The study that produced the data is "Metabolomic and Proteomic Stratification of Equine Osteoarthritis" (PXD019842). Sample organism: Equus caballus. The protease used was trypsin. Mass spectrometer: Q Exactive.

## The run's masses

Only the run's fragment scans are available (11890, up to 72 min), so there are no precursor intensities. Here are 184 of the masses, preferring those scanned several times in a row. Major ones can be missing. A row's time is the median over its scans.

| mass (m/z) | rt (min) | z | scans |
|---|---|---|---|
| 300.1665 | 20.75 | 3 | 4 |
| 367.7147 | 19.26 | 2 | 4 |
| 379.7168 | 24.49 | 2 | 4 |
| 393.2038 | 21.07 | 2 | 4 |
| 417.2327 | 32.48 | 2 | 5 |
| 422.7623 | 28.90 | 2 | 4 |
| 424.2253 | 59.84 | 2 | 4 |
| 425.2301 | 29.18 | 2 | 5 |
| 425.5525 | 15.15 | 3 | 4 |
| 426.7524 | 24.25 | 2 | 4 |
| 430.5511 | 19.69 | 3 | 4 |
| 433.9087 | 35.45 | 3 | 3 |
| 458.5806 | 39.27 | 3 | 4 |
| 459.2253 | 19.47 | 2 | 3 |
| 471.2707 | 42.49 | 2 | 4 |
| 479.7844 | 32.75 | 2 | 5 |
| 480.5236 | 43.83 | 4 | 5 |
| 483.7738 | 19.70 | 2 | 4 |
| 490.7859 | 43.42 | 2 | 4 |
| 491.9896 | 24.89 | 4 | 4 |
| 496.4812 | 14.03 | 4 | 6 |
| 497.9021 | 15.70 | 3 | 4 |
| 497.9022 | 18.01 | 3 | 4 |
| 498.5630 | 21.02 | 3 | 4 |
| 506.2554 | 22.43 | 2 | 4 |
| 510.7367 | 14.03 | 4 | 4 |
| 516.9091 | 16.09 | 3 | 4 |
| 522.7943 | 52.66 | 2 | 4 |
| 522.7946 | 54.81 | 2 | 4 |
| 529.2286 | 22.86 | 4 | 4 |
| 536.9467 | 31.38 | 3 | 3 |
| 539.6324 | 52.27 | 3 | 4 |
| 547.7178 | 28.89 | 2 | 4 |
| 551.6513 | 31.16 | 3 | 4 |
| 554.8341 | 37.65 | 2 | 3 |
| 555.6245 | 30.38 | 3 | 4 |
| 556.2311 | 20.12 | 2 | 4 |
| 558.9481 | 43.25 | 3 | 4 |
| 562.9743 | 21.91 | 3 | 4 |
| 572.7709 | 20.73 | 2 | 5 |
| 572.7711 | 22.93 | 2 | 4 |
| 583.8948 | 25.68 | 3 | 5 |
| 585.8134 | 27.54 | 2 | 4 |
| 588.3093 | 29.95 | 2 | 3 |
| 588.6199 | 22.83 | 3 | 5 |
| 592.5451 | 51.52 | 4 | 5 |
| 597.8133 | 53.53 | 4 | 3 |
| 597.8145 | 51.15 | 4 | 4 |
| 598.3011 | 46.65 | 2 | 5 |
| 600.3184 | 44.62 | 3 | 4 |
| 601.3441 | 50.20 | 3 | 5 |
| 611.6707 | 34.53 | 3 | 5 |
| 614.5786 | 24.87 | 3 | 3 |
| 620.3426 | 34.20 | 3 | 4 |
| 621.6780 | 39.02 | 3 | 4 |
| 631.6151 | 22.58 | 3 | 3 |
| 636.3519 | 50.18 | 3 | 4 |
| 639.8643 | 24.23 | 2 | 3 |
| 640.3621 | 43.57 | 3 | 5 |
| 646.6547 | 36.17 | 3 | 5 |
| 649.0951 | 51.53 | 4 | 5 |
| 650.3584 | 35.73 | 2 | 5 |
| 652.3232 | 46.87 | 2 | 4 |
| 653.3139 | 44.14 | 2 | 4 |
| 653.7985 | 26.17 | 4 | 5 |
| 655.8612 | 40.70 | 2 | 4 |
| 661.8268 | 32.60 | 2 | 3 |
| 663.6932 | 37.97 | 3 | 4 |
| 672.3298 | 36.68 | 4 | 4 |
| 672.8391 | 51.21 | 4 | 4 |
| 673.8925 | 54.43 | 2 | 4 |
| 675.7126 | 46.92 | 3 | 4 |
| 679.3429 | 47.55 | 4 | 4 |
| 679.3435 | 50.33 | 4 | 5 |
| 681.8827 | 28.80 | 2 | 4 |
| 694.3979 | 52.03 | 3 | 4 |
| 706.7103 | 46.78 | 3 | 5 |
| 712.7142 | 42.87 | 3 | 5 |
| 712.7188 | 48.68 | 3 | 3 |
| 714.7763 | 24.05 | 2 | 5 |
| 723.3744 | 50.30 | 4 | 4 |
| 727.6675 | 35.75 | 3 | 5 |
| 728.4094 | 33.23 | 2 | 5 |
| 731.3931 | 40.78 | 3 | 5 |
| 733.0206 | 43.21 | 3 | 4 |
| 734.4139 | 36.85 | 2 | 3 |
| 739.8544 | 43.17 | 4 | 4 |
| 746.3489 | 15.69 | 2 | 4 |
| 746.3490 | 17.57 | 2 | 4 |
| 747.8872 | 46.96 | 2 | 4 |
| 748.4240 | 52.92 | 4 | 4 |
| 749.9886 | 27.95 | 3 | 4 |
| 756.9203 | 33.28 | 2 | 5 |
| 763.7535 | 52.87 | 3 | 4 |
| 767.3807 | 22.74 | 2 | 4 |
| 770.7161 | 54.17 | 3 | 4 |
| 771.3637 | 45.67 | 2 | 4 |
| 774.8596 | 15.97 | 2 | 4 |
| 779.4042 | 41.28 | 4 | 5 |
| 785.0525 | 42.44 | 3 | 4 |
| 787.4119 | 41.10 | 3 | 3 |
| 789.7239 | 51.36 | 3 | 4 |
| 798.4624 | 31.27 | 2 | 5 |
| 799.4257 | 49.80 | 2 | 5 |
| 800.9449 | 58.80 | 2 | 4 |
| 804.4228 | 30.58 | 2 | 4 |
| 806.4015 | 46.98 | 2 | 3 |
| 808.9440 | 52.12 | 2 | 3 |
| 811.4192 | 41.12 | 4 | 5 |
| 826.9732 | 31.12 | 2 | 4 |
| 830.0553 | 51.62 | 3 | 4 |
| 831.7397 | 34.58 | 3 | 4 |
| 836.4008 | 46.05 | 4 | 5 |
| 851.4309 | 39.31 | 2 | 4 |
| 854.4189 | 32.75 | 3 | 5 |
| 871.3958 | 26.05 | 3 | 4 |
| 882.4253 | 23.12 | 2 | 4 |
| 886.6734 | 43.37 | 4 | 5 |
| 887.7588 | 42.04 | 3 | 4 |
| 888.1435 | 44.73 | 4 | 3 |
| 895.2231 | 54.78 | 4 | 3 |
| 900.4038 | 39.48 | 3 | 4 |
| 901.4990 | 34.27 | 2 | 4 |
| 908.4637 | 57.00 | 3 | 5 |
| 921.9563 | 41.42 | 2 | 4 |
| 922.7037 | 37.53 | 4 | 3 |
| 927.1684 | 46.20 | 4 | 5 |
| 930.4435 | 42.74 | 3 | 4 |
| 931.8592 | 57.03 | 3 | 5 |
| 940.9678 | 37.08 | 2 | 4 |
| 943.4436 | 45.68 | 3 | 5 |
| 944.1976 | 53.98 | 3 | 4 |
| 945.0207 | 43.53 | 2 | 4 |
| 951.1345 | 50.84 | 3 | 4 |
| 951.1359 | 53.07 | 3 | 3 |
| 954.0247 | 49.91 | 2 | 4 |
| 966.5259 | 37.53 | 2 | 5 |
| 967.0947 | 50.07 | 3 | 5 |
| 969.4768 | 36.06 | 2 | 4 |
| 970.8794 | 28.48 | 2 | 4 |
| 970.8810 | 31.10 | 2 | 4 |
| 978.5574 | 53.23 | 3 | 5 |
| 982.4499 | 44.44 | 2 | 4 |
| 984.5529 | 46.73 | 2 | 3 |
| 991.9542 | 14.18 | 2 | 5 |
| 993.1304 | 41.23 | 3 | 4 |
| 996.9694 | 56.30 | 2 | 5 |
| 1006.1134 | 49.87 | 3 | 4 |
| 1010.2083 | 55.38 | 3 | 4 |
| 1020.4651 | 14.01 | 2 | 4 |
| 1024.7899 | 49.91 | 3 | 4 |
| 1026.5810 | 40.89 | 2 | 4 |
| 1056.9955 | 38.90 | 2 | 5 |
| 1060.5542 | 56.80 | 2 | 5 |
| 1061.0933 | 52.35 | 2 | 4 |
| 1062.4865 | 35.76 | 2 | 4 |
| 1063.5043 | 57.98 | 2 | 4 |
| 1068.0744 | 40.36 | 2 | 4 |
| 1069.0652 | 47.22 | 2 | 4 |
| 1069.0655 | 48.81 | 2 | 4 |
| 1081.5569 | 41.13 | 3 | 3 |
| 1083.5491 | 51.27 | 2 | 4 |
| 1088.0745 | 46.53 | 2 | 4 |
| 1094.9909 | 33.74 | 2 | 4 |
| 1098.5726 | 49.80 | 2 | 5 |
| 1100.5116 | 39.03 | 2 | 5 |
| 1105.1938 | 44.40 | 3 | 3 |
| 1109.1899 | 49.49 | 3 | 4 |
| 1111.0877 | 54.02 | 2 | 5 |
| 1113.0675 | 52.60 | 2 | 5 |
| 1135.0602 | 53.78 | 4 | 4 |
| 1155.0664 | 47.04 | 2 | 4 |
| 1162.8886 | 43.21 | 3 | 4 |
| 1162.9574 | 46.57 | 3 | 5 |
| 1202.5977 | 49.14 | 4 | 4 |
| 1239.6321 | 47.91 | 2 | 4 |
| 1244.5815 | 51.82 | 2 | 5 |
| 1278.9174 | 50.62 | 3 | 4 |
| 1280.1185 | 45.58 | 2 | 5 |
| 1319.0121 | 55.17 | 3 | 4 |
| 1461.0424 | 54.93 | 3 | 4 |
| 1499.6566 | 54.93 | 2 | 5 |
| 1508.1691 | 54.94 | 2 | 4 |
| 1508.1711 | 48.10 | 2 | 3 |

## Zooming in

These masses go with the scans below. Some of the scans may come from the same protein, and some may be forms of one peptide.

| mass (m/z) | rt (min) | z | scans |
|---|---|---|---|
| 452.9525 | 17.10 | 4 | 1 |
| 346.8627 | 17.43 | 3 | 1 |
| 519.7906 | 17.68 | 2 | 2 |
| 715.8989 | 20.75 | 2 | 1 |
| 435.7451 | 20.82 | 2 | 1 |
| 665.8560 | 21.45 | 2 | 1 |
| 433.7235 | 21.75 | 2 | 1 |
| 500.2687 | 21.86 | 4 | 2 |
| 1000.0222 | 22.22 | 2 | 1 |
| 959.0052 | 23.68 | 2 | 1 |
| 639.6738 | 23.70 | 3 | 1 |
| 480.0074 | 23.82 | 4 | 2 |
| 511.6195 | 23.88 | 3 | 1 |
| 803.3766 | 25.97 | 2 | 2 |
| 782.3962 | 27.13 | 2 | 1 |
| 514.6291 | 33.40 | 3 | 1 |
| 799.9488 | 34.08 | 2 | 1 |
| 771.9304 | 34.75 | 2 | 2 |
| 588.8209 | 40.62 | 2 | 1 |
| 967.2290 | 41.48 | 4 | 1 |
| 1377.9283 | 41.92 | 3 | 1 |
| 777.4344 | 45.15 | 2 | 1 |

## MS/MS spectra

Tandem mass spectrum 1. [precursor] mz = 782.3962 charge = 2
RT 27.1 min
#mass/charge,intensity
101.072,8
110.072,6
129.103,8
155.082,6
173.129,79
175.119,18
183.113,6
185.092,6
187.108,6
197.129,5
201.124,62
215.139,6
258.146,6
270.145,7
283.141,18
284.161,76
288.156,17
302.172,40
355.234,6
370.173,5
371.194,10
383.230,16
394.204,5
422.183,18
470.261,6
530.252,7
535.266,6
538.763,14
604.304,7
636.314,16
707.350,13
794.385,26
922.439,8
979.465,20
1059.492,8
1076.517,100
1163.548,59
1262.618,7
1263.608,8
Peptide: SLTVSPGQSATISC(cam)R (confidence 0.99)
Peak assignments: 1076.517 y10; 173.129 a2; 284.161 b3-H2O; 201.124 b2; 1163.548 y11; 302.172 b3; 794.385 y7; 979.465 y9; 283.141 int(PGQ); 422.183 y3; 175.119 y1; 288.156 int(TVS); 383.230 b4-H2O; 636.314 y5; 538.763 y10++; 707.350 y6; 101.072 imm(Q); 1059.492 y10-NH3; 922.439 y8; 270.145 int(TVS-H2O); 530.252 y10-NH3++; 1262.618 y12; 185.092 int(SP); 187.108 int(VS); 215.139 int(LT); 155.082 int(PG); 535.266 y4; 470.261 b5-H2O; 183.113 b2-H2O; 197.129 int(LT-H2O); 370.173 int(SPGQ)

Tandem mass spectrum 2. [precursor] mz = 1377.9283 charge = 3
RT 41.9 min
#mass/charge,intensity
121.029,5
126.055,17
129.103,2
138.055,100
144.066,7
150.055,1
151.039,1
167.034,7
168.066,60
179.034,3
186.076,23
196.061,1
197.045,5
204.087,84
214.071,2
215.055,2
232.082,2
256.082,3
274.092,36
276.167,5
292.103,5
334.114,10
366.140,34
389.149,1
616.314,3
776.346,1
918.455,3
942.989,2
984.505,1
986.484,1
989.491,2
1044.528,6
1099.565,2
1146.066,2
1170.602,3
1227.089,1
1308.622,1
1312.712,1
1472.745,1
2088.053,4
Peptide: KVC(cam)LDC(cam)PLLAPLN(HexNAc5Hex4NeuAc2)DTR isolated at M+1 (confidence 0.90)
Peak assignments: 138.055 HexNAc fragment oxonium; 204.087 HexNAc oxonium; 168.066 HexNAc-2H2O oxonium; 274.092 NeuAc-H2O oxonium; 366.140 HexHexNAc oxonium; 186.076 HexNAc-H2O oxonium; 144.066 HexNAc fragment oxonium; 1044.528 Y1++; 276.167 y2; 292.103 NeuAc oxonium; 2088.053 Y1; 616.314 b5; 1170.602 b10; 1146.066 Y2++; 1099.565 b9; 942.989 Y0++; 776.346 b6; 389.149 int(C(cam)LD); 1227.089 Y3++; 986.484 b8

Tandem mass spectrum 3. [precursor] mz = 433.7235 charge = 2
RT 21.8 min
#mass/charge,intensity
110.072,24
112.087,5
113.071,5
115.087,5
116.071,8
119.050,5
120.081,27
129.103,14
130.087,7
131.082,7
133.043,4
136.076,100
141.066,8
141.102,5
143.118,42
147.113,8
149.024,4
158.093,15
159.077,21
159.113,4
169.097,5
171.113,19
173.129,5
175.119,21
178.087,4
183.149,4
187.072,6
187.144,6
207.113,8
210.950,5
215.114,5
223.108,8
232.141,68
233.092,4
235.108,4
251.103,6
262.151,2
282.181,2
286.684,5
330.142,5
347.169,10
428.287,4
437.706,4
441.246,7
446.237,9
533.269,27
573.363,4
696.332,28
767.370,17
Peptide: VAYSVDGR (confidence 0.99)
Peak assignments: 136.076 imm(Y); 232.141 y2; 143.118 a2; 696.332 y6; 533.269 y5; 175.119 y1; 171.113 b2; 767.370 y7; 158.093 y1-NH3; 347.169 y3; 446.237 y4; 223.108 int(YS-CO); 207.113 int(AY-CO); 251.103 int(YS); 112.087 imm(R-NH3); 215.114 y2-NH3; 330.142 y3-NH3; 233.092 int(YS-H2O); 235.108 int(AY)

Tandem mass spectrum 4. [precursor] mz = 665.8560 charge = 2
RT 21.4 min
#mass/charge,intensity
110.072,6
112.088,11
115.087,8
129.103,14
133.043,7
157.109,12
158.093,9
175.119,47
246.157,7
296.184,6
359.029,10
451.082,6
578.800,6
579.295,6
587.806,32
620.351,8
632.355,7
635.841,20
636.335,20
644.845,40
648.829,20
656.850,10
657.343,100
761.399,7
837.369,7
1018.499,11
Peptide: RRQEELC(cam)LAR (confidence 0.99)
Peak assignments: 657.343 precursor-NH3++; 175.119 y1; 587.806 y9++; 157.109 y1-H2O; 112.088 imm(R-NH3); 1018.499 y8; 656.850 precursor-H2O++; 158.093 y1-NH3; 632.355 y5; 761.399 y6; 246.157 y2; 133.043 imm(C(cam)); 579.295 y9-NH3++; 578.800 b9++; 296.184 b2-NH3

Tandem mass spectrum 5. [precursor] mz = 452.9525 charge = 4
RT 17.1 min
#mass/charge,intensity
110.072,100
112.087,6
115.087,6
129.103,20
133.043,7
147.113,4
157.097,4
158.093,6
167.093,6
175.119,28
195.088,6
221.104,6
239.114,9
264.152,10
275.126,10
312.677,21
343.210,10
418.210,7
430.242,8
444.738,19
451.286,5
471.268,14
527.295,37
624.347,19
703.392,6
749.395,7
Peptide: THHHSC(cam)C(cam)QHPPSPAR (confidence 0.90)
Peak assignments: 110.072 imm(H); 527.295 y5; 175.119 y1; 312.677 y6++; 624.347 y6; 264.152 y5++; 275.126 int(HH); 343.210 y3; 239.114 b2; 430.242 y4; 133.043 imm(C(cam)); 221.104 b2-H2O; 158.093 y1-NH3; 112.087 imm(R-NH3)

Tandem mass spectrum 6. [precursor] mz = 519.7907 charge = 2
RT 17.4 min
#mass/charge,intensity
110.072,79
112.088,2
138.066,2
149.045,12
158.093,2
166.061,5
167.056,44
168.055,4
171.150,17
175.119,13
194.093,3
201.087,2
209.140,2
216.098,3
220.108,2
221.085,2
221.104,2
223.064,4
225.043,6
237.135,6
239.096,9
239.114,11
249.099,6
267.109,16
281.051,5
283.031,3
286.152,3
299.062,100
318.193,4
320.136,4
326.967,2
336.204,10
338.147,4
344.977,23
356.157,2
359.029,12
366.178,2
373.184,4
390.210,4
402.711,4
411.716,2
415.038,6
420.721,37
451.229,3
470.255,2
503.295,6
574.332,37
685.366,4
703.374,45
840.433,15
Peptide: VVHEALSQR (confidence 0.99)
Peak assignments: 110.072 imm(H); 703.374 y6; 574.332 y5; 420.721 y7++; 171.150 a2; 267.109 int(HE); 840.433 y7; 175.119 y1; 239.114 int(HE-CO); 336.204 b3; 237.135 int(VH); 249.099 int(HE-H2O); 503.295 y4; 320.136 int(HEA-H2O); 390.210 y3; 338.147 int(HEA); 373.184 y3-NH3; 318.193 b3-H2O; 685.366 y6-H2O; 216.098 int(SQ); 451.229 int(HEAL); 286.152 y2-NH3; 366.178 int(VHE); 209.140 int(VH-CO); 158.093 y1-NH3; 112.088 imm(R-NH3); 470.255 y8++; 411.716 y7-H2O++; 201.087 int(EA)

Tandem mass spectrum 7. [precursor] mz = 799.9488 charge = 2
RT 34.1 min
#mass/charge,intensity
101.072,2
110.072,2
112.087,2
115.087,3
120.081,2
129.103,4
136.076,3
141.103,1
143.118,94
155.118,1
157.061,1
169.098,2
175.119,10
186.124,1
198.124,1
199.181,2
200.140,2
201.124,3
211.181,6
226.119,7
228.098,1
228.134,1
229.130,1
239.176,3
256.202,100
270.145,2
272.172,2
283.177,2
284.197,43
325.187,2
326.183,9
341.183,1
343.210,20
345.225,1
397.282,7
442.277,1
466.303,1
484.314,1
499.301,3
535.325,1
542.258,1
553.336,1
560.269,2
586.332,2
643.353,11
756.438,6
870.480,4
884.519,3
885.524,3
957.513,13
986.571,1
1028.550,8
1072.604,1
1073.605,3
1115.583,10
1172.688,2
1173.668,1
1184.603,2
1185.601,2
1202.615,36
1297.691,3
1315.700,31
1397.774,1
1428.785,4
Peptide: (cam)-LLISSASNLGSGVPAR (confidence 0.85)
Peak assignments: 256.202 a2; 143.118 a1; 284.197 b2; 1202.615 y13; 1315.700 y14; 343.210 y3; 957.513 y10; 643.353 y7; 175.119 y1; 1115.583 y12; 326.183 y3-NH3; 1028.550 y11; 397.282 b3; 756.438 y8; 870.480 y9; 1428.785 y15; 1297.691 y14-H2O; 499.301 y5; 201.124 int(IS); 586.332 y6; 1185.601 y13-H2O isotope; 200.140 int(NL-CO); 1184.603 y13-H2O; 112.087 imm(R-NH3); 325.187 int(GVPA); 169.098 int(PA); 484.314 b4; 442.277 y4; 341.183 int(SGVP); 229.130 y2-NH3; 466.303 b4-H2O; 228.134 int(NL); 141.103 int(PA-CO); 553.336 b5-H2O

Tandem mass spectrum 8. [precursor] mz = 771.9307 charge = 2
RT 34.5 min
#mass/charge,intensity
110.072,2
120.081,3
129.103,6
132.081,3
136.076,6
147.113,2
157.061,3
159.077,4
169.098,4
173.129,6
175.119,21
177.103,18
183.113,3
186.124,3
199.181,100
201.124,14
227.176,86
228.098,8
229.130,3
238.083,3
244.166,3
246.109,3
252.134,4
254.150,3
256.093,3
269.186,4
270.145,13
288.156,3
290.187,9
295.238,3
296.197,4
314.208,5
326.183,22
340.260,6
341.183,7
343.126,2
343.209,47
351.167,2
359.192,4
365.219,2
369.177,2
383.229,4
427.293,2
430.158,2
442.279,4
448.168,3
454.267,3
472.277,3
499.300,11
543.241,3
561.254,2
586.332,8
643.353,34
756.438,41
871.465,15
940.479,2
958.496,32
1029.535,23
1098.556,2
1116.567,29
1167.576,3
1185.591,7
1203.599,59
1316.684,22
Compared with scan 7, the neutral mass is about 56.04 Da lighter. Recurring here: that scan's y1, y3, y4, y5, y6, y7 and y8.
Peptide: LLISSASN(deam)LGSGVPAR (confidence 0.99)
Peak assignments: 199.181 a2; 227.176 b2; 1203.599 y13; 343.209 y3; 756.438 y8; 643.353 y7; 958.496 y10; 1116.567 y12; 1029.535 y11; 1316.684 y14; 326.183 y3-NH3; 175.119 y1; 871.465 y9; 201.124 int(IS); 270.145 int(ISS-H2O); 499.300 y5; 586.332 y6; 228.098 int(SSA-H2O); 341.183 int(SGVP); 1185.591 y13-H2O; 340.260 b3; 173.129 int(IS-CO); 314.208 int(LIS); 169.098 int(PA); 159.077 int(SA); 442.279 y4; 296.197 int(LIS-H2O); 359.192 int(ISSA); 183.113 int(IS-H2O); 254.150 int(GVP); 288.156 int(ISS); 229.130 y2-NH3; 246.109 int(SSA); 427.293 b4; 1098.556 y12-H2O; 940.479 y10-H2O

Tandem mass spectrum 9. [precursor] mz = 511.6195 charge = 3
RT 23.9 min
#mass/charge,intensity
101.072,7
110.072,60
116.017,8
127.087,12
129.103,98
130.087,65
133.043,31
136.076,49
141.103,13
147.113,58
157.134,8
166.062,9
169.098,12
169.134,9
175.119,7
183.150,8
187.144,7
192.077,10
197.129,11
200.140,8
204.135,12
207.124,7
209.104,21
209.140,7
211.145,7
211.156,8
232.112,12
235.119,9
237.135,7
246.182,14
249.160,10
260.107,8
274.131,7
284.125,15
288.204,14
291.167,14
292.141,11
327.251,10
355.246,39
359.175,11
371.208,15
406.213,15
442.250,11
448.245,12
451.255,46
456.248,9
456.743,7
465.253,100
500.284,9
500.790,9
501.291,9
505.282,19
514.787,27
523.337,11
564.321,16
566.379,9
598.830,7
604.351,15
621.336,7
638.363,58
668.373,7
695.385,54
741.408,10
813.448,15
Peptide: RVVPADGPHVVC(cam)VK (confidence 0.75)
Peak assignments: 465.253 b9++; 129.103 y1-H2O; 130.087 y1-NH3; 110.072 imm(H); 638.363 b6; 147.113 y1; 695.385 b7; 355.246 b3; 133.043 imm(C(cam)); 514.787 b10++; 505.282 y4; 564.321 b11++; 284.125 int(PAD); 406.213 y3; 371.208 y6++; 604.351 y5; 246.182 y2; 141.103 int(PA-CO); 448.245 y8++; 232.112 int(VC(cam)-CO); 169.098 int(PA); 523.337 b5; 292.141 int(GPH); 359.175 int(VVC(cam)); 197.129 int(VP); 741.408 y6; 327.251 a3; 235.119 int(PH); 456.248 b9-H2O++; 169.134 int(VP-CO); 260.107 int(VC(cam)); 237.135 int(HV); 207.124 int(PH-CO); 621.336 b6-NH3; 209.140 int(HV-CO); 456.743 b9-NH3++

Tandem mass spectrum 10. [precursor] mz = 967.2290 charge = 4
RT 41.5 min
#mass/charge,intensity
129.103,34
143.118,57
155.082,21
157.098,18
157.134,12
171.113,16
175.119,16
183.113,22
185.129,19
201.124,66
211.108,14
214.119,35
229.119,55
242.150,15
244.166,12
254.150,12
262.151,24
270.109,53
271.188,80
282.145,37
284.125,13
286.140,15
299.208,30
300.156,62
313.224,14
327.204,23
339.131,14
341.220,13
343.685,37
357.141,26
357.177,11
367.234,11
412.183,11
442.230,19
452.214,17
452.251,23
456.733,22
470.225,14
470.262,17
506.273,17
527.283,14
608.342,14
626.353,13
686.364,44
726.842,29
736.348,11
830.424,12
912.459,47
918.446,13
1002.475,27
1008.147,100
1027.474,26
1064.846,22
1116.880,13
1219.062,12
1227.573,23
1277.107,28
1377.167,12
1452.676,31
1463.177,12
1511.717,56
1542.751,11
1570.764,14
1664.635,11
Peptide: unassigned

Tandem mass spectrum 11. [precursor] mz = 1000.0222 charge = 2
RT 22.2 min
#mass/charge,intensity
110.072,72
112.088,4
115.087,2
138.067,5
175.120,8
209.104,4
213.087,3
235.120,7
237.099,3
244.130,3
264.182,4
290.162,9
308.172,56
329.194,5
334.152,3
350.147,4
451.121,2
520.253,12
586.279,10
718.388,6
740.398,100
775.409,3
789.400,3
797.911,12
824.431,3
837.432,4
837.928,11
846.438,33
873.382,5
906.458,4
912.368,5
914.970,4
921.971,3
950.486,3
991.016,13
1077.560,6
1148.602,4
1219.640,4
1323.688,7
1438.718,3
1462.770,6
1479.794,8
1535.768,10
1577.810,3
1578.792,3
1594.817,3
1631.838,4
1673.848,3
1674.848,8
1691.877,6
Peptide: VAHPN(deam)TAAAAGPVVRPC(cam)PGR (confidence 0.90)
Peak assignments: 740.398 y15++; 110.072 imm(H); 308.172 b3; 846.438 y17++; 991.016 precursor-H2O++; 520.253 b5; 797.911 y16++; 837.928 y17-NH3++; 586.279 y5; 290.162 b3-H2O; 1674.848 y17-NH3; 175.120 y1; 1479.794 y15; 235.120 int(HP); 1077.560 y10-NH3; 1462.770 y15-NH3; 1691.877 y17; 329.194 y3; 837.432 y17-H2O++; 112.088 imm(R-NH3); 906.458 y18-NH3++; 209.104 int(AH); 1148.602 y11-NH3; 914.970 y18++; 350.147 int(HPN(deam)); 1219.640 y12-NH3; 1673.848 y17-H2O; 244.130 int(TAA); 789.400 y16-NH3++; 1594.817 y16; 950.486 y19++; 213.087 int(PN(deam))

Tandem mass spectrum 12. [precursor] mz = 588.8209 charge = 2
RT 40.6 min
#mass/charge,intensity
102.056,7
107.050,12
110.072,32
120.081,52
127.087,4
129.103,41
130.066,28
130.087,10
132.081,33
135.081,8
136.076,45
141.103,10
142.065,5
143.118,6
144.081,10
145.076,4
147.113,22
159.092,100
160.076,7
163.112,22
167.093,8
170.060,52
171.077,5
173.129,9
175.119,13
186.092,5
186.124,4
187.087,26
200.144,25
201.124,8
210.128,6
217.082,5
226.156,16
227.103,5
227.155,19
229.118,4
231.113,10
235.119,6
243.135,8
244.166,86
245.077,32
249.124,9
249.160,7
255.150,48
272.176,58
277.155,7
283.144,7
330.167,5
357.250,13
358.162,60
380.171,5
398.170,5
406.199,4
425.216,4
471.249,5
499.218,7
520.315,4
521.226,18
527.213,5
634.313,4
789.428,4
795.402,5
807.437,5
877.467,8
Peptide: WIDELYLPK (confidence 0.99)
Peak assignments: 159.092 imm(W); 244.166 y2; 358.162 int(IDE); 272.176 a2; 136.076 imm(Y); 129.103 y1-H2O; 147.113 y1; 521.226 int(DELY); 226.156 y2-H2O; 357.250 y3; 130.087 y1-NH3; 877.467 y7; 102.056 imm(E); 471.249 int(IDEL); 520.315 y4; 406.199 int(ELY)

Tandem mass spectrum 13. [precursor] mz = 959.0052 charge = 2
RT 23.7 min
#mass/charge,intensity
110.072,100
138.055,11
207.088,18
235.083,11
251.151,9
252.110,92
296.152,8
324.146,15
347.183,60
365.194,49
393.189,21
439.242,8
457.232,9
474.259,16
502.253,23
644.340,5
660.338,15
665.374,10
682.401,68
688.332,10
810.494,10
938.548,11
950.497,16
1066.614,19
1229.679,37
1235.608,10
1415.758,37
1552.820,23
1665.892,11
Peptide: HNLHWYQQKPGQRPK (confidence 0.99)
Peak assignments: 110.072 imm(H); 252.110 b2; 682.401 y6; 347.183 b3-H2O; 365.194 b3; 1415.758 y11; 1229.679 y10; 502.253 b4; 1552.820 y12; 1066.614 y9; 950.497 precursor-NH3++; 474.259 a4; 324.146 int(HW); 660.338 a5; 938.548 y8; 235.083 b2-NH3; 1665.892 y13; 665.374 y6-NH3; 810.494 y7; 1235.608 b9; 688.332 b5; 251.151 int(LH); 296.152 int(HW-CO); 439.242 int(PGQR)

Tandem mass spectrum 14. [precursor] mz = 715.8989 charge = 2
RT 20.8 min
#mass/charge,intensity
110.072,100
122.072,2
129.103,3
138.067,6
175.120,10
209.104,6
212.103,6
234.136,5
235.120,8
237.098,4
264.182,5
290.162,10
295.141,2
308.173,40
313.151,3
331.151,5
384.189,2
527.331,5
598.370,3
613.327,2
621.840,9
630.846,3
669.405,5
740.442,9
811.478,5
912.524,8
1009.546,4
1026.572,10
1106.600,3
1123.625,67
Against scan 11, the neutral mass is about 568.25 Da lighter. Recurring here: that scan's b3 and y1. Moved by the same mass, divided by the ion's charge: scan 11's y16 to 1026.572 (y11 here), y17 to 1123.625 (y12 here), y18++ to 630.846 (y13++ here).
Peptide: VAHPNTAAAAGPVVR (confidence 0.99)
Peak assignments: 110.072 imm(H); 1123.625 y12; 308.173 b3; 1026.572 y11; 290.162 b3-H2O; 175.120 y1; 621.840 y13-H2O++; 740.442 y8; 912.524 y10; 235.120 int(HP); 212.103 int(PN); 209.104 int(AH); 811.478 y9; 669.405 y7; 527.331 y5; 1009.546 y11-NH3; 313.151 int(PNT); 598.370 y6; 1106.600 y12-NH3; 630.846 y13++; 384.189 int(PNTA); 295.141 int(PNT-H2O)

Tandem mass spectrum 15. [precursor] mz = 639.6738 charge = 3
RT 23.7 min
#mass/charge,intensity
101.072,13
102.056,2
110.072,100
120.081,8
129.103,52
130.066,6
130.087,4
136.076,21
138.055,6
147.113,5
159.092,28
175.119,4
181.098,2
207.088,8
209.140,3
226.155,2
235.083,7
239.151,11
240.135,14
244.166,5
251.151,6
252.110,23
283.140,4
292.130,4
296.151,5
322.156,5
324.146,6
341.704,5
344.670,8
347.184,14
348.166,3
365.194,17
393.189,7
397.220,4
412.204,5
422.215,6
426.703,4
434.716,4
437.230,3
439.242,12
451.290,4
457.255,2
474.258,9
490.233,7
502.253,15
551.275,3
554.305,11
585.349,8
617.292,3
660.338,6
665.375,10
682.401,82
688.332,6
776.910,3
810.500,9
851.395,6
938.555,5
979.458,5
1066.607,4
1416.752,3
Same neutral mass as scan 13, at another charge and at about the same time. The peaks in common include scan 13's b2, b3, b4, b5, y6, y7, y8 and y9.
Peptide: HNLHWYQQKPGQRPK (confidence 0.99)
Peak assignments: 110.072 imm(H); 682.401 y6; 129.103 y1-H2O; 159.092 imm(W); 252.110 b2; 136.076 imm(Y); 365.194 b3; 502.253 b4; 347.184 b3-H2O; 101.072 imm(Q); 439.242 int(PGQR); 665.375 y6-NH3; 474.258 a4; 810.500 y7; 585.349 y5; 344.670 b5++; 490.233 b7++; 235.083 b2-NH3; 851.395 b6; 688.332 b5; 660.338 a5; 324.146 int(HW); 251.151 int(LH); 296.151 int(HW-CO); 147.113 y1; 938.555 y8; 244.166 y2; 341.704 y6++; 979.458 b7; 130.087 y1-NH3; 283.140 int(PGQ); 1066.607 y9; 292.130 int(YQ); 776.910 y12++; 551.275 int(NLHW); 437.230 int(LHW); 348.166 b3-NH3; 226.155 y2-H2O

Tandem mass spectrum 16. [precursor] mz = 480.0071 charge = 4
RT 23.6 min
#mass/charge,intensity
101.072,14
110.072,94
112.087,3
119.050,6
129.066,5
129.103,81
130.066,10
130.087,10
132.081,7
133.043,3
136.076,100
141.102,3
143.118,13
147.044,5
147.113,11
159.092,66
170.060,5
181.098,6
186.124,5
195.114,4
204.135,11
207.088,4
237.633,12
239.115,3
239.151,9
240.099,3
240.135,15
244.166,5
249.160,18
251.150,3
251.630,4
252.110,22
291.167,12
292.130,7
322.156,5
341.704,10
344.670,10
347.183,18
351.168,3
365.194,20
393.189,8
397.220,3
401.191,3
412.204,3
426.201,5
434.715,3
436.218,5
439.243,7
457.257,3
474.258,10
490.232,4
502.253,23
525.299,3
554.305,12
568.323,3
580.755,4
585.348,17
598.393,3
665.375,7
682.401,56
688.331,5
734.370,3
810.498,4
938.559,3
Same neutral mass as scan 15, in a different charge state and at about the same time. Recurring here: that scan's b7++, y1, y2, y5, y6, y6++, y7 and y8.
Peptide: HNLHWYQQKPGQRPK (confidence 0.99)
Peak assignments: 136.076 imm(Y); 110.072 imm(H); 129.103 y1-H2O; 159.092 imm(W); 682.401 y6; 502.253 b4; 252.110 b2; 365.194 b3; 347.183 b3-H2O; 585.348 y5; 101.072 imm(Q); 147.113 y1; 344.670 b5++; 130.087 y1-NH3; 341.704 y6++; 474.258 a4; 665.375 y6-NH3; 292.130 int(YQ); 439.243 int(PGQR); 688.331 b5; 426.201 b6++; 244.166 y2; 490.232 b7++; 251.630 b4++; 810.498 y7; 112.087 imm(R-NH3); 251.150 int(LH); 525.299 y9-NH3++; 938.559 y8; 568.323 y5-NH3

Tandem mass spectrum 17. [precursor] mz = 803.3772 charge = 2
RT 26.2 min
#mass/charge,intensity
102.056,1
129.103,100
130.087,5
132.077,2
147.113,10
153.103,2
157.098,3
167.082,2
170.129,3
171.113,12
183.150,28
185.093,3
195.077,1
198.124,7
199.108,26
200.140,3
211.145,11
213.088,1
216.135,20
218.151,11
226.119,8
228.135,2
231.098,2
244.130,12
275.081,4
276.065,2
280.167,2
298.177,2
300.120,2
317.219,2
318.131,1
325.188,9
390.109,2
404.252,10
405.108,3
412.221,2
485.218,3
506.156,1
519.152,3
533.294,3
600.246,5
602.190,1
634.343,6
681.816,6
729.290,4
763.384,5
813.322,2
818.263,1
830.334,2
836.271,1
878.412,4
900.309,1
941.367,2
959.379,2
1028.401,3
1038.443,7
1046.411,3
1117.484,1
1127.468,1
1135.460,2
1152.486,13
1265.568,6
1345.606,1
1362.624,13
Peptide: KMYGC(cam)TEAFLADAK isolated at M+1 (confidence 0.60)
Peak assignments: 129.103 y1-H2O; 218.151 y2; 147.113 y1; 130.087 y1-NH3; 200.140 y2-H2O; 941.367 b8; 1345.606 y12; 102.056 imm(E)

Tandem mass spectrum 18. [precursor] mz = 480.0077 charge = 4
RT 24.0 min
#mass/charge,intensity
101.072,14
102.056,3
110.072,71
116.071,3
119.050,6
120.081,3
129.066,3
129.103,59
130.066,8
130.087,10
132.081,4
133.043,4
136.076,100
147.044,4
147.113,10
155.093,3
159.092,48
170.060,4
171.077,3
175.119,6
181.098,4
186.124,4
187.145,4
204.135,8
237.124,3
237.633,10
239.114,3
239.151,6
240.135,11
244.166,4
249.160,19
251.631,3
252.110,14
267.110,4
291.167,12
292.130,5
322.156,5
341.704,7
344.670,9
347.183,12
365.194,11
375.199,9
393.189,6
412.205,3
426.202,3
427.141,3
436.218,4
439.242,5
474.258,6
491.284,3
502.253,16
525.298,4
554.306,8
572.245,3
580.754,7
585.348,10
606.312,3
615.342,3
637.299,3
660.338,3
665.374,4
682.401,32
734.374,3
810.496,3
The same neutral mass as scan 15, at another charge and at about the same time. Recurring here: that scan's b4, b5++, y1, y2, y5, y6, y6++ and y7.
Peptide: HNLHWYQQKPGQRPK (confidence 0.99)
Peak assignments: 136.076 imm(Y); 110.072 imm(H); 129.103 y1-H2O; 159.092 imm(W); 682.401 y6; 502.253 b4; 101.072 imm(Q); 252.110 b2; 347.183 b3-H2O; 365.194 b3; 147.113 y1; 130.087 y1-NH3; 585.348 y5; 344.670 b5++; 341.704 y6++; 474.258 a4; 292.130 int(YQ); 439.242 int(PGQR); 665.374 y6-NH3; 525.298 y9-NH3++; 244.166 y2; 426.202 b6++; 251.631 b4++; 810.496 y7; 615.342 y10++

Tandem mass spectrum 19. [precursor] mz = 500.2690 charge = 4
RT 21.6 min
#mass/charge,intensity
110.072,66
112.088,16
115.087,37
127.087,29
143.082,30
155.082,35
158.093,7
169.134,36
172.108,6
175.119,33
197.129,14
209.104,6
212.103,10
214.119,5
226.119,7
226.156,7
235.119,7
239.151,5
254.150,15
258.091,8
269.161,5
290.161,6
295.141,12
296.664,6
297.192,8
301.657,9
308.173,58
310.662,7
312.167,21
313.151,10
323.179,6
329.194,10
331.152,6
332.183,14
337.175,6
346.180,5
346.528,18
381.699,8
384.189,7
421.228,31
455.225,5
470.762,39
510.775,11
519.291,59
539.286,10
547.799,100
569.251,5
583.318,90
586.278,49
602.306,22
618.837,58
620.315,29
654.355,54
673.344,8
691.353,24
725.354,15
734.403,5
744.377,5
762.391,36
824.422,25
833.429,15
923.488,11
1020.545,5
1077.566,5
Against scan 11, the neutral mass is about 0.98 Da lighter. Shared peaks include that scan's b3, y1, y3 and y5.
Peptide: VAHPNTAAAAGPVVRPC(cam)PGR (confidence 0.99)
Peak assignments: 547.799 y10++; 583.318 y11++; 110.072 imm(H); 519.291 y9++; 308.173 b3; 618.837 y12++; 654.355 y13++; 586.278 y5; 470.762 y8++; 115.087 int(AA-CO); 169.134 int(PV-CO); 762.391 b8; 155.082 int(GP); 175.119 y1; 421.228 y7++; 143.082 int(AA); 620.315 b6; 127.087 int(GP-CO); 824.422 y7-NH3; 691.353 b7; 602.306 b6-H2O; 312.167 y3-NH3; 346.528 y9+++; 112.088 imm(R-NH3); 833.429 b9; 254.150 int(GPV); 725.354 y6-NH3; 197.129 int(PV); 295.141 int(PNT-H2O); 510.775 y9-NH3++; 923.488 y8-NH3; 329.194 y3; 539.286 y10-NH3++; 212.103 int(PN); 313.151 int(PNT); 301.657 b6-H2O++; 673.344 b7-H2O; 381.699 b8++; 258.091 int(PC(cam)); 235.119 int(HP); 158.093 y1-NH3; 226.119 int(AGP); 310.662 b6++; 384.189 int(PNTA); 290.161 b3-H2O; 209.104 int(AH); 337.175 b7-H2O++; 1020.545 y9-NH3; 569.251 y5-NH3; 1077.566 y10-NH3; 455.225 int(PNTAA); 744.377 b8-H2O; 214.119 int(AAA); 346.180 b7++

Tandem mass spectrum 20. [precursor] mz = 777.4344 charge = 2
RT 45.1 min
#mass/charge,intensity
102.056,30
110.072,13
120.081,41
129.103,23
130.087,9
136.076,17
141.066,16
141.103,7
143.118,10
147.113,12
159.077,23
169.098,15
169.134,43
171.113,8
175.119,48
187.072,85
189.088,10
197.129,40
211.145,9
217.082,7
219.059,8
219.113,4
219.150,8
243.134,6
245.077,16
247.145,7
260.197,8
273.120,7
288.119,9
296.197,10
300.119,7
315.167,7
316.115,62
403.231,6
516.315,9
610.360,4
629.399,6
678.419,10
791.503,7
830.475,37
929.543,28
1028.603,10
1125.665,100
Peptide: ADELPVVSNLILDR (confidence 0.99)
Peak assignments: 1125.665 y10; 187.072 b2; 316.115 b3; 175.119 y1; 169.134 int(PV-CO); 197.129 int(PV); 830.475 y7; 102.056 imm(E); 929.543 y8; 159.077 a2; 245.077 int(DE); 296.197 int(PVV); 1028.603 y9; 288.119 a3; 211.145 int(LP); 516.315 y4; 315.167 int(SNL); 217.082 int(DE-CO); 273.120 y2-NH3; 403.231 y3; 243.134 int(EL); 629.399 y5; 610.360 int(PVVSNL)

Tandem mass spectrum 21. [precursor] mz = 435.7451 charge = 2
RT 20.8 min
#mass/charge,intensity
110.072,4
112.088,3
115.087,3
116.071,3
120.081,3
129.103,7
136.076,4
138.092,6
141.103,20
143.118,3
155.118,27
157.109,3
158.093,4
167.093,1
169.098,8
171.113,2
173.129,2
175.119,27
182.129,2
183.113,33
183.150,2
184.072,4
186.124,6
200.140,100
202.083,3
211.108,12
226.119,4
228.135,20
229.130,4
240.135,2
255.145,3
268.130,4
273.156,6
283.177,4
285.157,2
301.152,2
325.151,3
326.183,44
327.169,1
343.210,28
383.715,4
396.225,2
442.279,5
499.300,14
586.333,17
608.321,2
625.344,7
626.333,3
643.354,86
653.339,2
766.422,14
Relative to scan 7, this peptide measures about 728.41 Da lighter. Recurring here: that scan's y1, y3, y4, y5, y6 and y7.
Peptide: NLGSGVPAR (confidence 0.99)
Peak assignments: 200.140 a2; 643.354 y7; 326.183 y3-NH3; 343.210 y3; 175.119 y1; 228.135 b2; 141.103 int(PA-CO); 586.333 y6; 499.300 y5; 211.108 b2-NH3; 169.098 int(PA); 625.344 y7-H2O; 442.279 y4; 158.093 y1-NH3; 229.130 y2-NH3; 268.130 b3-NH3; 184.072 int(GSG-H2O); 112.088 imm(R-NH3); 202.083 int(GSG); 626.333 y7-NH3; 157.109 y1-H2O; 143.118 int(LG-CO); 285.157 b3; 171.113 int(LG); 301.152 int(GSGV)

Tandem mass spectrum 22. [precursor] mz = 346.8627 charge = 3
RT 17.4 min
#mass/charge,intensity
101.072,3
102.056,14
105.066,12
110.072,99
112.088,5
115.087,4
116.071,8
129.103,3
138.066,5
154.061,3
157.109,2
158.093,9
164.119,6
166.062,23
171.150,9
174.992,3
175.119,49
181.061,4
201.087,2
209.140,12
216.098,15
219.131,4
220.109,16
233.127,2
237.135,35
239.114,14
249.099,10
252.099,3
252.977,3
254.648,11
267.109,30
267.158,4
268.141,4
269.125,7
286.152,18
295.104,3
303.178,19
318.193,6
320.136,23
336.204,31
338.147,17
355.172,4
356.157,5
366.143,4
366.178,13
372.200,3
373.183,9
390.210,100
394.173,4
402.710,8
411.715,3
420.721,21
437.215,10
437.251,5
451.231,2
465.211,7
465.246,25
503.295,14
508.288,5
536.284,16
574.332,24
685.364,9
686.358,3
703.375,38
The same neutral mass as scan 6, at another charge and at about the same time. Shared peaks include that scan's b3, y1, y3, y4, y5, y6 and y7++.
Peptide: VVHEALSQR (confidence 0.99)
Peak assignments: 390.210 y3; 110.072 imm(H); 175.119 y1; 703.375 y6; 237.135 int(VH); 336.204 b3; 267.109 int(HE); 465.246 b4; 574.332 y5; 320.136 int(HEA-H2O); 420.721 y7++; 303.178 y2; 286.152 y2-NH3; 338.147 int(HEA); 536.284 b5; 216.098 int(SQ); 503.295 y4; 239.114 int(HE-CO); 102.056 imm(E); 366.178 int(VHE); 209.140 int(VH-CO); 249.099 int(HE-H2O); 437.215 int(VHEA); 373.183 y3-NH3; 158.093 y1-NH3; 685.364 y6-H2O; 171.150 a2; 318.193 b3-H2O; 112.088 imm(R-NH3); 437.251 a4; 508.288 a5; 372.200 y3-H2O; 411.715 y7-H2O++; 101.072 imm(Q); 201.087 int(EA); 451.231 int(HEAL); 233.127 b4++; 157.109 y1-H2O

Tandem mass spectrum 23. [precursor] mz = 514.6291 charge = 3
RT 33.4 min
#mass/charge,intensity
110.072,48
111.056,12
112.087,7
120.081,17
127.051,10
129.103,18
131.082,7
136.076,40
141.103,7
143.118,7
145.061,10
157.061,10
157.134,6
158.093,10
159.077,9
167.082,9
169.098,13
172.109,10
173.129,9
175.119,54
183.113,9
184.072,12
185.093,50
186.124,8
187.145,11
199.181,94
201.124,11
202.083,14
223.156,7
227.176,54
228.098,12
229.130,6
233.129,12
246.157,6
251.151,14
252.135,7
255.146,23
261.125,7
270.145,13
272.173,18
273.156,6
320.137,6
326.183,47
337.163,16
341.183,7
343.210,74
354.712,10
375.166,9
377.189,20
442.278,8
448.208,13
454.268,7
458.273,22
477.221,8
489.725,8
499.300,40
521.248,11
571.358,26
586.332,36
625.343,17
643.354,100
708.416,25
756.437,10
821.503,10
Against scan 7, the neutral mass is about 57.02 Da lighter. Shared peaks include that scan's y1, y3, y4, y5, y6, y7 and y8. Moved by the same mass: that scan's b2 to 227.176.
Peptide: LLISSASNLGSGVPAR (confidence 0.99)
Peak assignments: 643.354 y7; 199.181 a2; 343.210 y3; 227.176 b2; 175.119 y1; 326.183 y3-NH3; 499.300 y5; 586.332 y6; 625.343 y7-H2O; 202.083 int(SN); 169.098 int(PA); 184.072 int(SN-H2O); 201.124 int(IS); 127.051 int(GS-H2O); 756.437 y8; 158.093 y1-NH3; 172.109 y3++; 145.061 int(GS); 159.077 int(SA); 173.129 int(IS-CO); 183.113 int(IS-H2O); 442.278 y4; 112.087 imm(R-NH3); 131.082 int(SA-CO); 141.103 int(PA-CO); 341.183 int(SGVP); 246.157 y2; 229.130 y2-NH3

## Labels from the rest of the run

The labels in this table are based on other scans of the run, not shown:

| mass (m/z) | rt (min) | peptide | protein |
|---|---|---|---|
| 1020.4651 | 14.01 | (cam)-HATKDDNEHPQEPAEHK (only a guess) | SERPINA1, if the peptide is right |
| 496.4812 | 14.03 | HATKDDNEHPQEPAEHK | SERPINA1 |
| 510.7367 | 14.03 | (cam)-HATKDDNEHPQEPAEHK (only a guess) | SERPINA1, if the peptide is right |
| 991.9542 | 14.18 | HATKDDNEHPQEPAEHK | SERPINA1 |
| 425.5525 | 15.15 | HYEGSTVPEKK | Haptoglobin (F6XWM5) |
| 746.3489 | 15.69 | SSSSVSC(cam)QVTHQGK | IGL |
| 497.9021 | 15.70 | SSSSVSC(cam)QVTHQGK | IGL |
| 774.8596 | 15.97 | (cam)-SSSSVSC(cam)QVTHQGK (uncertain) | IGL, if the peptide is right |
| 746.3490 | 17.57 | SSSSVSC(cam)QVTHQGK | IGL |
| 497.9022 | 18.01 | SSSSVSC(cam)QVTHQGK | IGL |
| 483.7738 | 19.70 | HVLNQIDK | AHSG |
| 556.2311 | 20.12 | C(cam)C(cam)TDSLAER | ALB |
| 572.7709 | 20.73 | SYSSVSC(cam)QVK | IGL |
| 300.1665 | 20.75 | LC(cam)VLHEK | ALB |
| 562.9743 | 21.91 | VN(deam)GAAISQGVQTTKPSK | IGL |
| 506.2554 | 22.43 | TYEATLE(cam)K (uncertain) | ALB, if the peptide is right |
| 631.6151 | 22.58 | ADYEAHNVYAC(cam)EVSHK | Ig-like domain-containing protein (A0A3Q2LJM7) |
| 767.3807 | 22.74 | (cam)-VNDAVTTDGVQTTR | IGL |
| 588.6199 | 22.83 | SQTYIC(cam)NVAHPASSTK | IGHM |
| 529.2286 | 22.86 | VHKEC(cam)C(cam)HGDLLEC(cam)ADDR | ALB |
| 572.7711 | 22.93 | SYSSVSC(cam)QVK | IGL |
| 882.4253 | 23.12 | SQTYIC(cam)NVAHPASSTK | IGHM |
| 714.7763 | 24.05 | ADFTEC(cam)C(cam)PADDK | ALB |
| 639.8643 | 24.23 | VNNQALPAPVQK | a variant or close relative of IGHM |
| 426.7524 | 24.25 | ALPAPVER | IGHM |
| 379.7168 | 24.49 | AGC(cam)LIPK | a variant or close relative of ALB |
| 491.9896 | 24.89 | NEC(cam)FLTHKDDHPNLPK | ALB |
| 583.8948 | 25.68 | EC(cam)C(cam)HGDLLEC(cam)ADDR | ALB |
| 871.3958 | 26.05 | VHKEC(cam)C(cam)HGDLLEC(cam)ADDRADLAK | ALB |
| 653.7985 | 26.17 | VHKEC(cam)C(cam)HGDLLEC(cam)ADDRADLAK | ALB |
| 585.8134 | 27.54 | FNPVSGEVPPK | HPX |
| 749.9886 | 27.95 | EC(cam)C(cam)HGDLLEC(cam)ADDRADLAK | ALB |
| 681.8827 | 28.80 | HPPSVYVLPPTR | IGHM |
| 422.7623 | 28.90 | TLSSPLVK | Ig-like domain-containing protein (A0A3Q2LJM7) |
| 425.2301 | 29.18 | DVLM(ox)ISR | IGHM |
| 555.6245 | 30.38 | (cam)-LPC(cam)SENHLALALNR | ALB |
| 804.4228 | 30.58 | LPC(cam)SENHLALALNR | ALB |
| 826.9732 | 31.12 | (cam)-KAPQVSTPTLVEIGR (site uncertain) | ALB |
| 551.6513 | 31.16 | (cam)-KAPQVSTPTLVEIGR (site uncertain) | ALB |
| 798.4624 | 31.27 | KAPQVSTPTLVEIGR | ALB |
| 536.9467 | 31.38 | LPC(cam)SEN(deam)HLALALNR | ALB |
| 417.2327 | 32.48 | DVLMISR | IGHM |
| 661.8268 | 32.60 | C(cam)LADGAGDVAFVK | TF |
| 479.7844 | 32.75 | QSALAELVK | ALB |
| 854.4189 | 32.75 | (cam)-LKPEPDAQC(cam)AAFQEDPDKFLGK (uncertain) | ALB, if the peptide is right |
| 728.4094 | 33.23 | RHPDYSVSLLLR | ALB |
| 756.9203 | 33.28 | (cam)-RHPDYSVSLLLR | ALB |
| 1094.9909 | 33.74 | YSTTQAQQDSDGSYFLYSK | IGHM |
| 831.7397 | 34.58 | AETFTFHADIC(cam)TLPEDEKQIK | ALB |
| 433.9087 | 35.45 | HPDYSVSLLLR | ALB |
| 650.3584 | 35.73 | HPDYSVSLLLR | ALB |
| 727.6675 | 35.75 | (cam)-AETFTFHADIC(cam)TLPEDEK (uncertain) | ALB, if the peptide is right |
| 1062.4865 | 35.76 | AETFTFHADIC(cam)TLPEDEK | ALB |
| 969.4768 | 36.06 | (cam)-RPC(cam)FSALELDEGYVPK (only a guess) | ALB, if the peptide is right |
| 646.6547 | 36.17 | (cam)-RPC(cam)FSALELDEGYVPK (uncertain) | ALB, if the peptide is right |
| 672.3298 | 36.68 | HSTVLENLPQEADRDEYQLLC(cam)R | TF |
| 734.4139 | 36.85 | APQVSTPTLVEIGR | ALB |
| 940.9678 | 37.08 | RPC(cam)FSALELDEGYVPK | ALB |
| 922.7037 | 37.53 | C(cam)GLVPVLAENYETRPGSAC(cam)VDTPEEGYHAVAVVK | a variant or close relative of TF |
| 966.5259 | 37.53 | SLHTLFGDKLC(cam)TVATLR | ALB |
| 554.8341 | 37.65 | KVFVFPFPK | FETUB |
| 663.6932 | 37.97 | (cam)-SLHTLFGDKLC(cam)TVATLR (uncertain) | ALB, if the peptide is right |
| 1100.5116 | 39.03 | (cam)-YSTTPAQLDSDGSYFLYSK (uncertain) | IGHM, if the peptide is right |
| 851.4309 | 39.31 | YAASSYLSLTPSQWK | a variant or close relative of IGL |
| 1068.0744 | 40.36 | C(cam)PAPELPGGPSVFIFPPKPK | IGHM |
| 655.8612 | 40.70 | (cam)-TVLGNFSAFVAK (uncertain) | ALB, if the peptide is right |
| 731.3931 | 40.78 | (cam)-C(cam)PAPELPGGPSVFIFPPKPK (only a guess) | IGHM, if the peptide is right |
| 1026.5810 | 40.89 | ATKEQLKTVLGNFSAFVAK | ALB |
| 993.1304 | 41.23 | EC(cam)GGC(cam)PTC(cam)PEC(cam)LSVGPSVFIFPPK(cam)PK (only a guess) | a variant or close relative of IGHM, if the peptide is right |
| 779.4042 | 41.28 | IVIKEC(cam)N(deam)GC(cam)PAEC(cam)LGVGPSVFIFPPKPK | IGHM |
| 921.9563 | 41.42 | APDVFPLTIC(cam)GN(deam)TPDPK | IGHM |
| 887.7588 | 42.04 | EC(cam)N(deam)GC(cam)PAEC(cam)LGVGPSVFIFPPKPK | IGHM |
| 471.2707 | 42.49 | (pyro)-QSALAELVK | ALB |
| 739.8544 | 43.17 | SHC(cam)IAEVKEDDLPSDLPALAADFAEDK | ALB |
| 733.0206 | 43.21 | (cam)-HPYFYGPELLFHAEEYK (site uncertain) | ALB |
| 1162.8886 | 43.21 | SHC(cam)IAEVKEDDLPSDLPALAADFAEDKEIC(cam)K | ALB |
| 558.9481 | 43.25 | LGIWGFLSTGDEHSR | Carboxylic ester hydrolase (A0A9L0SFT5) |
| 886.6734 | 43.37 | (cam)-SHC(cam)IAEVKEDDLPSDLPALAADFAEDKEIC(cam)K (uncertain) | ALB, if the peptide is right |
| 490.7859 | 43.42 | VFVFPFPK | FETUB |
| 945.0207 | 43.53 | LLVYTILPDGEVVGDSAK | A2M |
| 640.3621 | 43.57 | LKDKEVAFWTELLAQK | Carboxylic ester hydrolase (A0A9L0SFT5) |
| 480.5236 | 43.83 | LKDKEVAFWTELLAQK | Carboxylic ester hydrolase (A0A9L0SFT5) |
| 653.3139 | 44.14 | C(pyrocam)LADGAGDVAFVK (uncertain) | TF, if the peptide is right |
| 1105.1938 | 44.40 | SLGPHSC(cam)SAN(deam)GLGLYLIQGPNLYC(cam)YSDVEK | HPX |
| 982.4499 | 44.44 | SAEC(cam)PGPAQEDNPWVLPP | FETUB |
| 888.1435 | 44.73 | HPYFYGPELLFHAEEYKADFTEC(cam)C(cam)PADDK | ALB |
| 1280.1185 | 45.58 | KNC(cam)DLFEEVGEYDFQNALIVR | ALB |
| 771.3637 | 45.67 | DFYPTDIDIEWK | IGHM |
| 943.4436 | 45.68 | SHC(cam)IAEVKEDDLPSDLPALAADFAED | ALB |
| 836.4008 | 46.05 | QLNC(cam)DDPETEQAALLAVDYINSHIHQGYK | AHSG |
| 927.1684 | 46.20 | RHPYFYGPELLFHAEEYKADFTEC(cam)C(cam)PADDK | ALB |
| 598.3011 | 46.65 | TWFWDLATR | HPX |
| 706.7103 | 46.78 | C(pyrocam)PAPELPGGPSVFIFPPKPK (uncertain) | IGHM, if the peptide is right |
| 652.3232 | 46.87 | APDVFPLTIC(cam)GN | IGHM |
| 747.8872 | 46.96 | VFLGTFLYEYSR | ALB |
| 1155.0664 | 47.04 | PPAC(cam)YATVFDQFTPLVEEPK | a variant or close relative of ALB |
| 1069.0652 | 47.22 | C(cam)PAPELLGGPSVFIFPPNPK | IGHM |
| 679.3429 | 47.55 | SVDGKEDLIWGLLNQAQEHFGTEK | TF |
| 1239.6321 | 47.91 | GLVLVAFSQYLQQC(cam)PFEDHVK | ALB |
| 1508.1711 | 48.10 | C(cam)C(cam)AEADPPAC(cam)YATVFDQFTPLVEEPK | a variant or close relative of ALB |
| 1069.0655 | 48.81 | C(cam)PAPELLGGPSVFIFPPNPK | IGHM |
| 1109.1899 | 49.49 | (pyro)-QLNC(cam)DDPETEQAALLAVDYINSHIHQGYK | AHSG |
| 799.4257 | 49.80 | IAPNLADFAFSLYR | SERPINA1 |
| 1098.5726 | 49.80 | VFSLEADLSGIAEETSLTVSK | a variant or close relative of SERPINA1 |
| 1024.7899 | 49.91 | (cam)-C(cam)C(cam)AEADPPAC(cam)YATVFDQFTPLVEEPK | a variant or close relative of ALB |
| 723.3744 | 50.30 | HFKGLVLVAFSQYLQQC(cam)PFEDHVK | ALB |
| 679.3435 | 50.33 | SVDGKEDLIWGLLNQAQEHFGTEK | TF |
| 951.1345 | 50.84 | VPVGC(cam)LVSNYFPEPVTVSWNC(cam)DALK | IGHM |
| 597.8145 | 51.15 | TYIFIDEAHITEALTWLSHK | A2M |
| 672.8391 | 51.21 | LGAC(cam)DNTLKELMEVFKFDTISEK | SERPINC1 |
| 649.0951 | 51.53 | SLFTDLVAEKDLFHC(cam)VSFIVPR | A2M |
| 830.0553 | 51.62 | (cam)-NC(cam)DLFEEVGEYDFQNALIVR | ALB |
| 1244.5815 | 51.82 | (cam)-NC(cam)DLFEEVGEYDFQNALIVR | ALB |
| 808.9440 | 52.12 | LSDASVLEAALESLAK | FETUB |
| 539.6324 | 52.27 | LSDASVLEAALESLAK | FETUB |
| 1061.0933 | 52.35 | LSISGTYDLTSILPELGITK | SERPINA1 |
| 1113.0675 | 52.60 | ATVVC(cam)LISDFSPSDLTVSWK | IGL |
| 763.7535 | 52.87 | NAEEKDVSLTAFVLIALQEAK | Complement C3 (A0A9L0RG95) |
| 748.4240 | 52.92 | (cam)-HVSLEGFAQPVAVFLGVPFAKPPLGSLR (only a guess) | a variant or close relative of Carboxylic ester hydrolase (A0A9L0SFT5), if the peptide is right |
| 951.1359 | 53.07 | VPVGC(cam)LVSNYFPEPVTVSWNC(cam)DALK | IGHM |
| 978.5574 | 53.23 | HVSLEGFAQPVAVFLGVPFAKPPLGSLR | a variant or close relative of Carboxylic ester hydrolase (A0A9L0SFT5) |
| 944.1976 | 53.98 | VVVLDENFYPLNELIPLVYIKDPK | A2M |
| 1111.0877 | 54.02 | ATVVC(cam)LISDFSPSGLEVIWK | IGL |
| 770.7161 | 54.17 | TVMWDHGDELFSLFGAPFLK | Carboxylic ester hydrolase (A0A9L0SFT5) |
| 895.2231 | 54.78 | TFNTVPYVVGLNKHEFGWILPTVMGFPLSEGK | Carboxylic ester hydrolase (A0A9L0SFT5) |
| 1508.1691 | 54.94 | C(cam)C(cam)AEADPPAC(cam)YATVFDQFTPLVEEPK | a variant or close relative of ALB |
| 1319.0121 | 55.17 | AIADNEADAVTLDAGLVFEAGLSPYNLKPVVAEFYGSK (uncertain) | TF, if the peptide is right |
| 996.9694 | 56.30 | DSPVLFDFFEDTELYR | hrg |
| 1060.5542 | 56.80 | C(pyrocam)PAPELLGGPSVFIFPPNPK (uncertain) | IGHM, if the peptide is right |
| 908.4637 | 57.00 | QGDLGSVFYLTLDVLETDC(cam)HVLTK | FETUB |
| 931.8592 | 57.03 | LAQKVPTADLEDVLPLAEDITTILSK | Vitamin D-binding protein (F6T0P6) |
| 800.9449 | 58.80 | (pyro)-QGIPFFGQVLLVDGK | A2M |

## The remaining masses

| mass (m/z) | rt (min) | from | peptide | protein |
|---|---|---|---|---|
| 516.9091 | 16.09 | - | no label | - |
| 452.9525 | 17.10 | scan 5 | THHHSC(cam)C(cam)QHPPSPAR | ECM1 |
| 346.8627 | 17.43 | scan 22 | VVHEALSQR | IGHE |
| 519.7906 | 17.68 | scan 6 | VVHEALSQR | IGHE |
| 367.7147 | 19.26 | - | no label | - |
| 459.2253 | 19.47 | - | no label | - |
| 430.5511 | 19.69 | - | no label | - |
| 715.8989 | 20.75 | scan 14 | VAHPNTAAAAGPVVR | AHSG |
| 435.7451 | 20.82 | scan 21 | NLGSGVPAR | Ig-like domain-containing protein (F6TED1) |
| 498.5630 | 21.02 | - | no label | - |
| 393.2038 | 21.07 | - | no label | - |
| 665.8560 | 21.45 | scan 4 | RRQEELC(cam)LAR | RBP4 |
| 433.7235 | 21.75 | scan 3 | VAYSVDGR | MFGE8 |
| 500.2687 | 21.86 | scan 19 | VAHPNTAAAAGPVVRPC(cam)PGR | AHSG |
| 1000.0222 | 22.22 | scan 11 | VAHPN(deam)TAAAAGPVVRPC(cam)PGR | AHSG |
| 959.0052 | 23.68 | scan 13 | HNLHWYQQKPGQRPK | Ig-like domain-containing protein (F6TED1) |
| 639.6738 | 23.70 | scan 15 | HNLHWYQQKPGQRPK | Ig-like domain-containing protein (F6TED1) |
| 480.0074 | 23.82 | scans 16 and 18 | HNLHWYQQKPGQRPK | Ig-like domain-containing protein (F6TED1) |
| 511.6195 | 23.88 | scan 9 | RVVPADGPHVVC(cam)VK (uncertain) | - |
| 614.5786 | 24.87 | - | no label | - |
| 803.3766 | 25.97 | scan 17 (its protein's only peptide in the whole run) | KMYGC(cam)TEAFLADAK isolated at M+1 (uncertain) | ZMYND8, if the peptide is right (rests on one peptide) |
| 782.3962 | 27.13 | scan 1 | SLTVSPGQSATISC(cam)R | Ig-like domain-containing protein (F6TED1) |
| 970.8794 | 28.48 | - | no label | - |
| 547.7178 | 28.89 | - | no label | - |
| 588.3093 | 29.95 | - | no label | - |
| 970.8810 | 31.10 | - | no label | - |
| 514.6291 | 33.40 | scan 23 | LLISSASNLGSGVPAR | Ig-like domain-containing protein (F6TED1) |
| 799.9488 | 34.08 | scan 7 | (cam)-LLISSASNLGSGVPAR | Ig-like domain-containing protein (F6TED1) |
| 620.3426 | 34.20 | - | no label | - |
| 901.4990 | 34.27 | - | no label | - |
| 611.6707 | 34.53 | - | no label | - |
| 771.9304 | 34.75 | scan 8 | LLISSASN(deam)LGSGVPAR | Ig-like domain-containing protein (F6TED1) |
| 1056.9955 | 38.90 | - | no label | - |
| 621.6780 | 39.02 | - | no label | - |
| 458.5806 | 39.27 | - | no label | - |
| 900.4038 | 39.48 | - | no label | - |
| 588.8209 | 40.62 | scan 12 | WIDELYLPK | SERPINA3 |
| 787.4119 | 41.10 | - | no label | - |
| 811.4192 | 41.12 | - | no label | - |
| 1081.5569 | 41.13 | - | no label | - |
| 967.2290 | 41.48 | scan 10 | no label | - |
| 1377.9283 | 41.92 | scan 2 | KVC(cam)LDC(cam)PLLAPLN(HexNAc5Hex4NeuAc2)DTR isolated at M+1 | AHSG |
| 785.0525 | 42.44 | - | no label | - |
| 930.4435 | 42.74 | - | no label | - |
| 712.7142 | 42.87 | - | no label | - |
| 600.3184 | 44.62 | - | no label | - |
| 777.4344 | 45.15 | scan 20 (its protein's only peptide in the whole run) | ADELPVVSNLILDR | CD14 (rests on one peptide) |
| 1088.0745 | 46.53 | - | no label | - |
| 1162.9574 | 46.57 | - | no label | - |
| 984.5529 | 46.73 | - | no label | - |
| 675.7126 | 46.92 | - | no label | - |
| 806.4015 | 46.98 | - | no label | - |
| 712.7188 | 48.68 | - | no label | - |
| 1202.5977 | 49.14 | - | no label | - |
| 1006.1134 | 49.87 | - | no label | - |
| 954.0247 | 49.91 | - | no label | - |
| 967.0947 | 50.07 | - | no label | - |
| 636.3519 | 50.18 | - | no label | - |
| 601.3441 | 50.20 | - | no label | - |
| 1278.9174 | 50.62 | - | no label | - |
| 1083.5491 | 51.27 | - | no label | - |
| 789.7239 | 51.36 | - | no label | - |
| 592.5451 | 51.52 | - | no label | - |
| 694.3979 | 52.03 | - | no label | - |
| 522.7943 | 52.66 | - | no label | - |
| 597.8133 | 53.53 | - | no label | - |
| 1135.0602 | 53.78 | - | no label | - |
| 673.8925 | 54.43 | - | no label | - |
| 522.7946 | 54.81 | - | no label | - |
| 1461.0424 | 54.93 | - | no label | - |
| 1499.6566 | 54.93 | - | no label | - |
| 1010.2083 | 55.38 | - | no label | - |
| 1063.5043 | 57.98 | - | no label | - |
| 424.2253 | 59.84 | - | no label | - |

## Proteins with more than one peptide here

- Scans 1, 7, 8, 13, 15, 16, 18, 21 and 23: 4 peptides of Ig-like domain-containing protein (F6TED1). These scans cover residues 30-44 and 61-91 of its 142 residues.
- Scans 2, 11, 14 and 19: 3 peptides of Alpha-2-HS-glycoprotein (AHSG, A0A5F5Q0V8). These scans cover residues 143-158 and 338-357 of its 363 residues.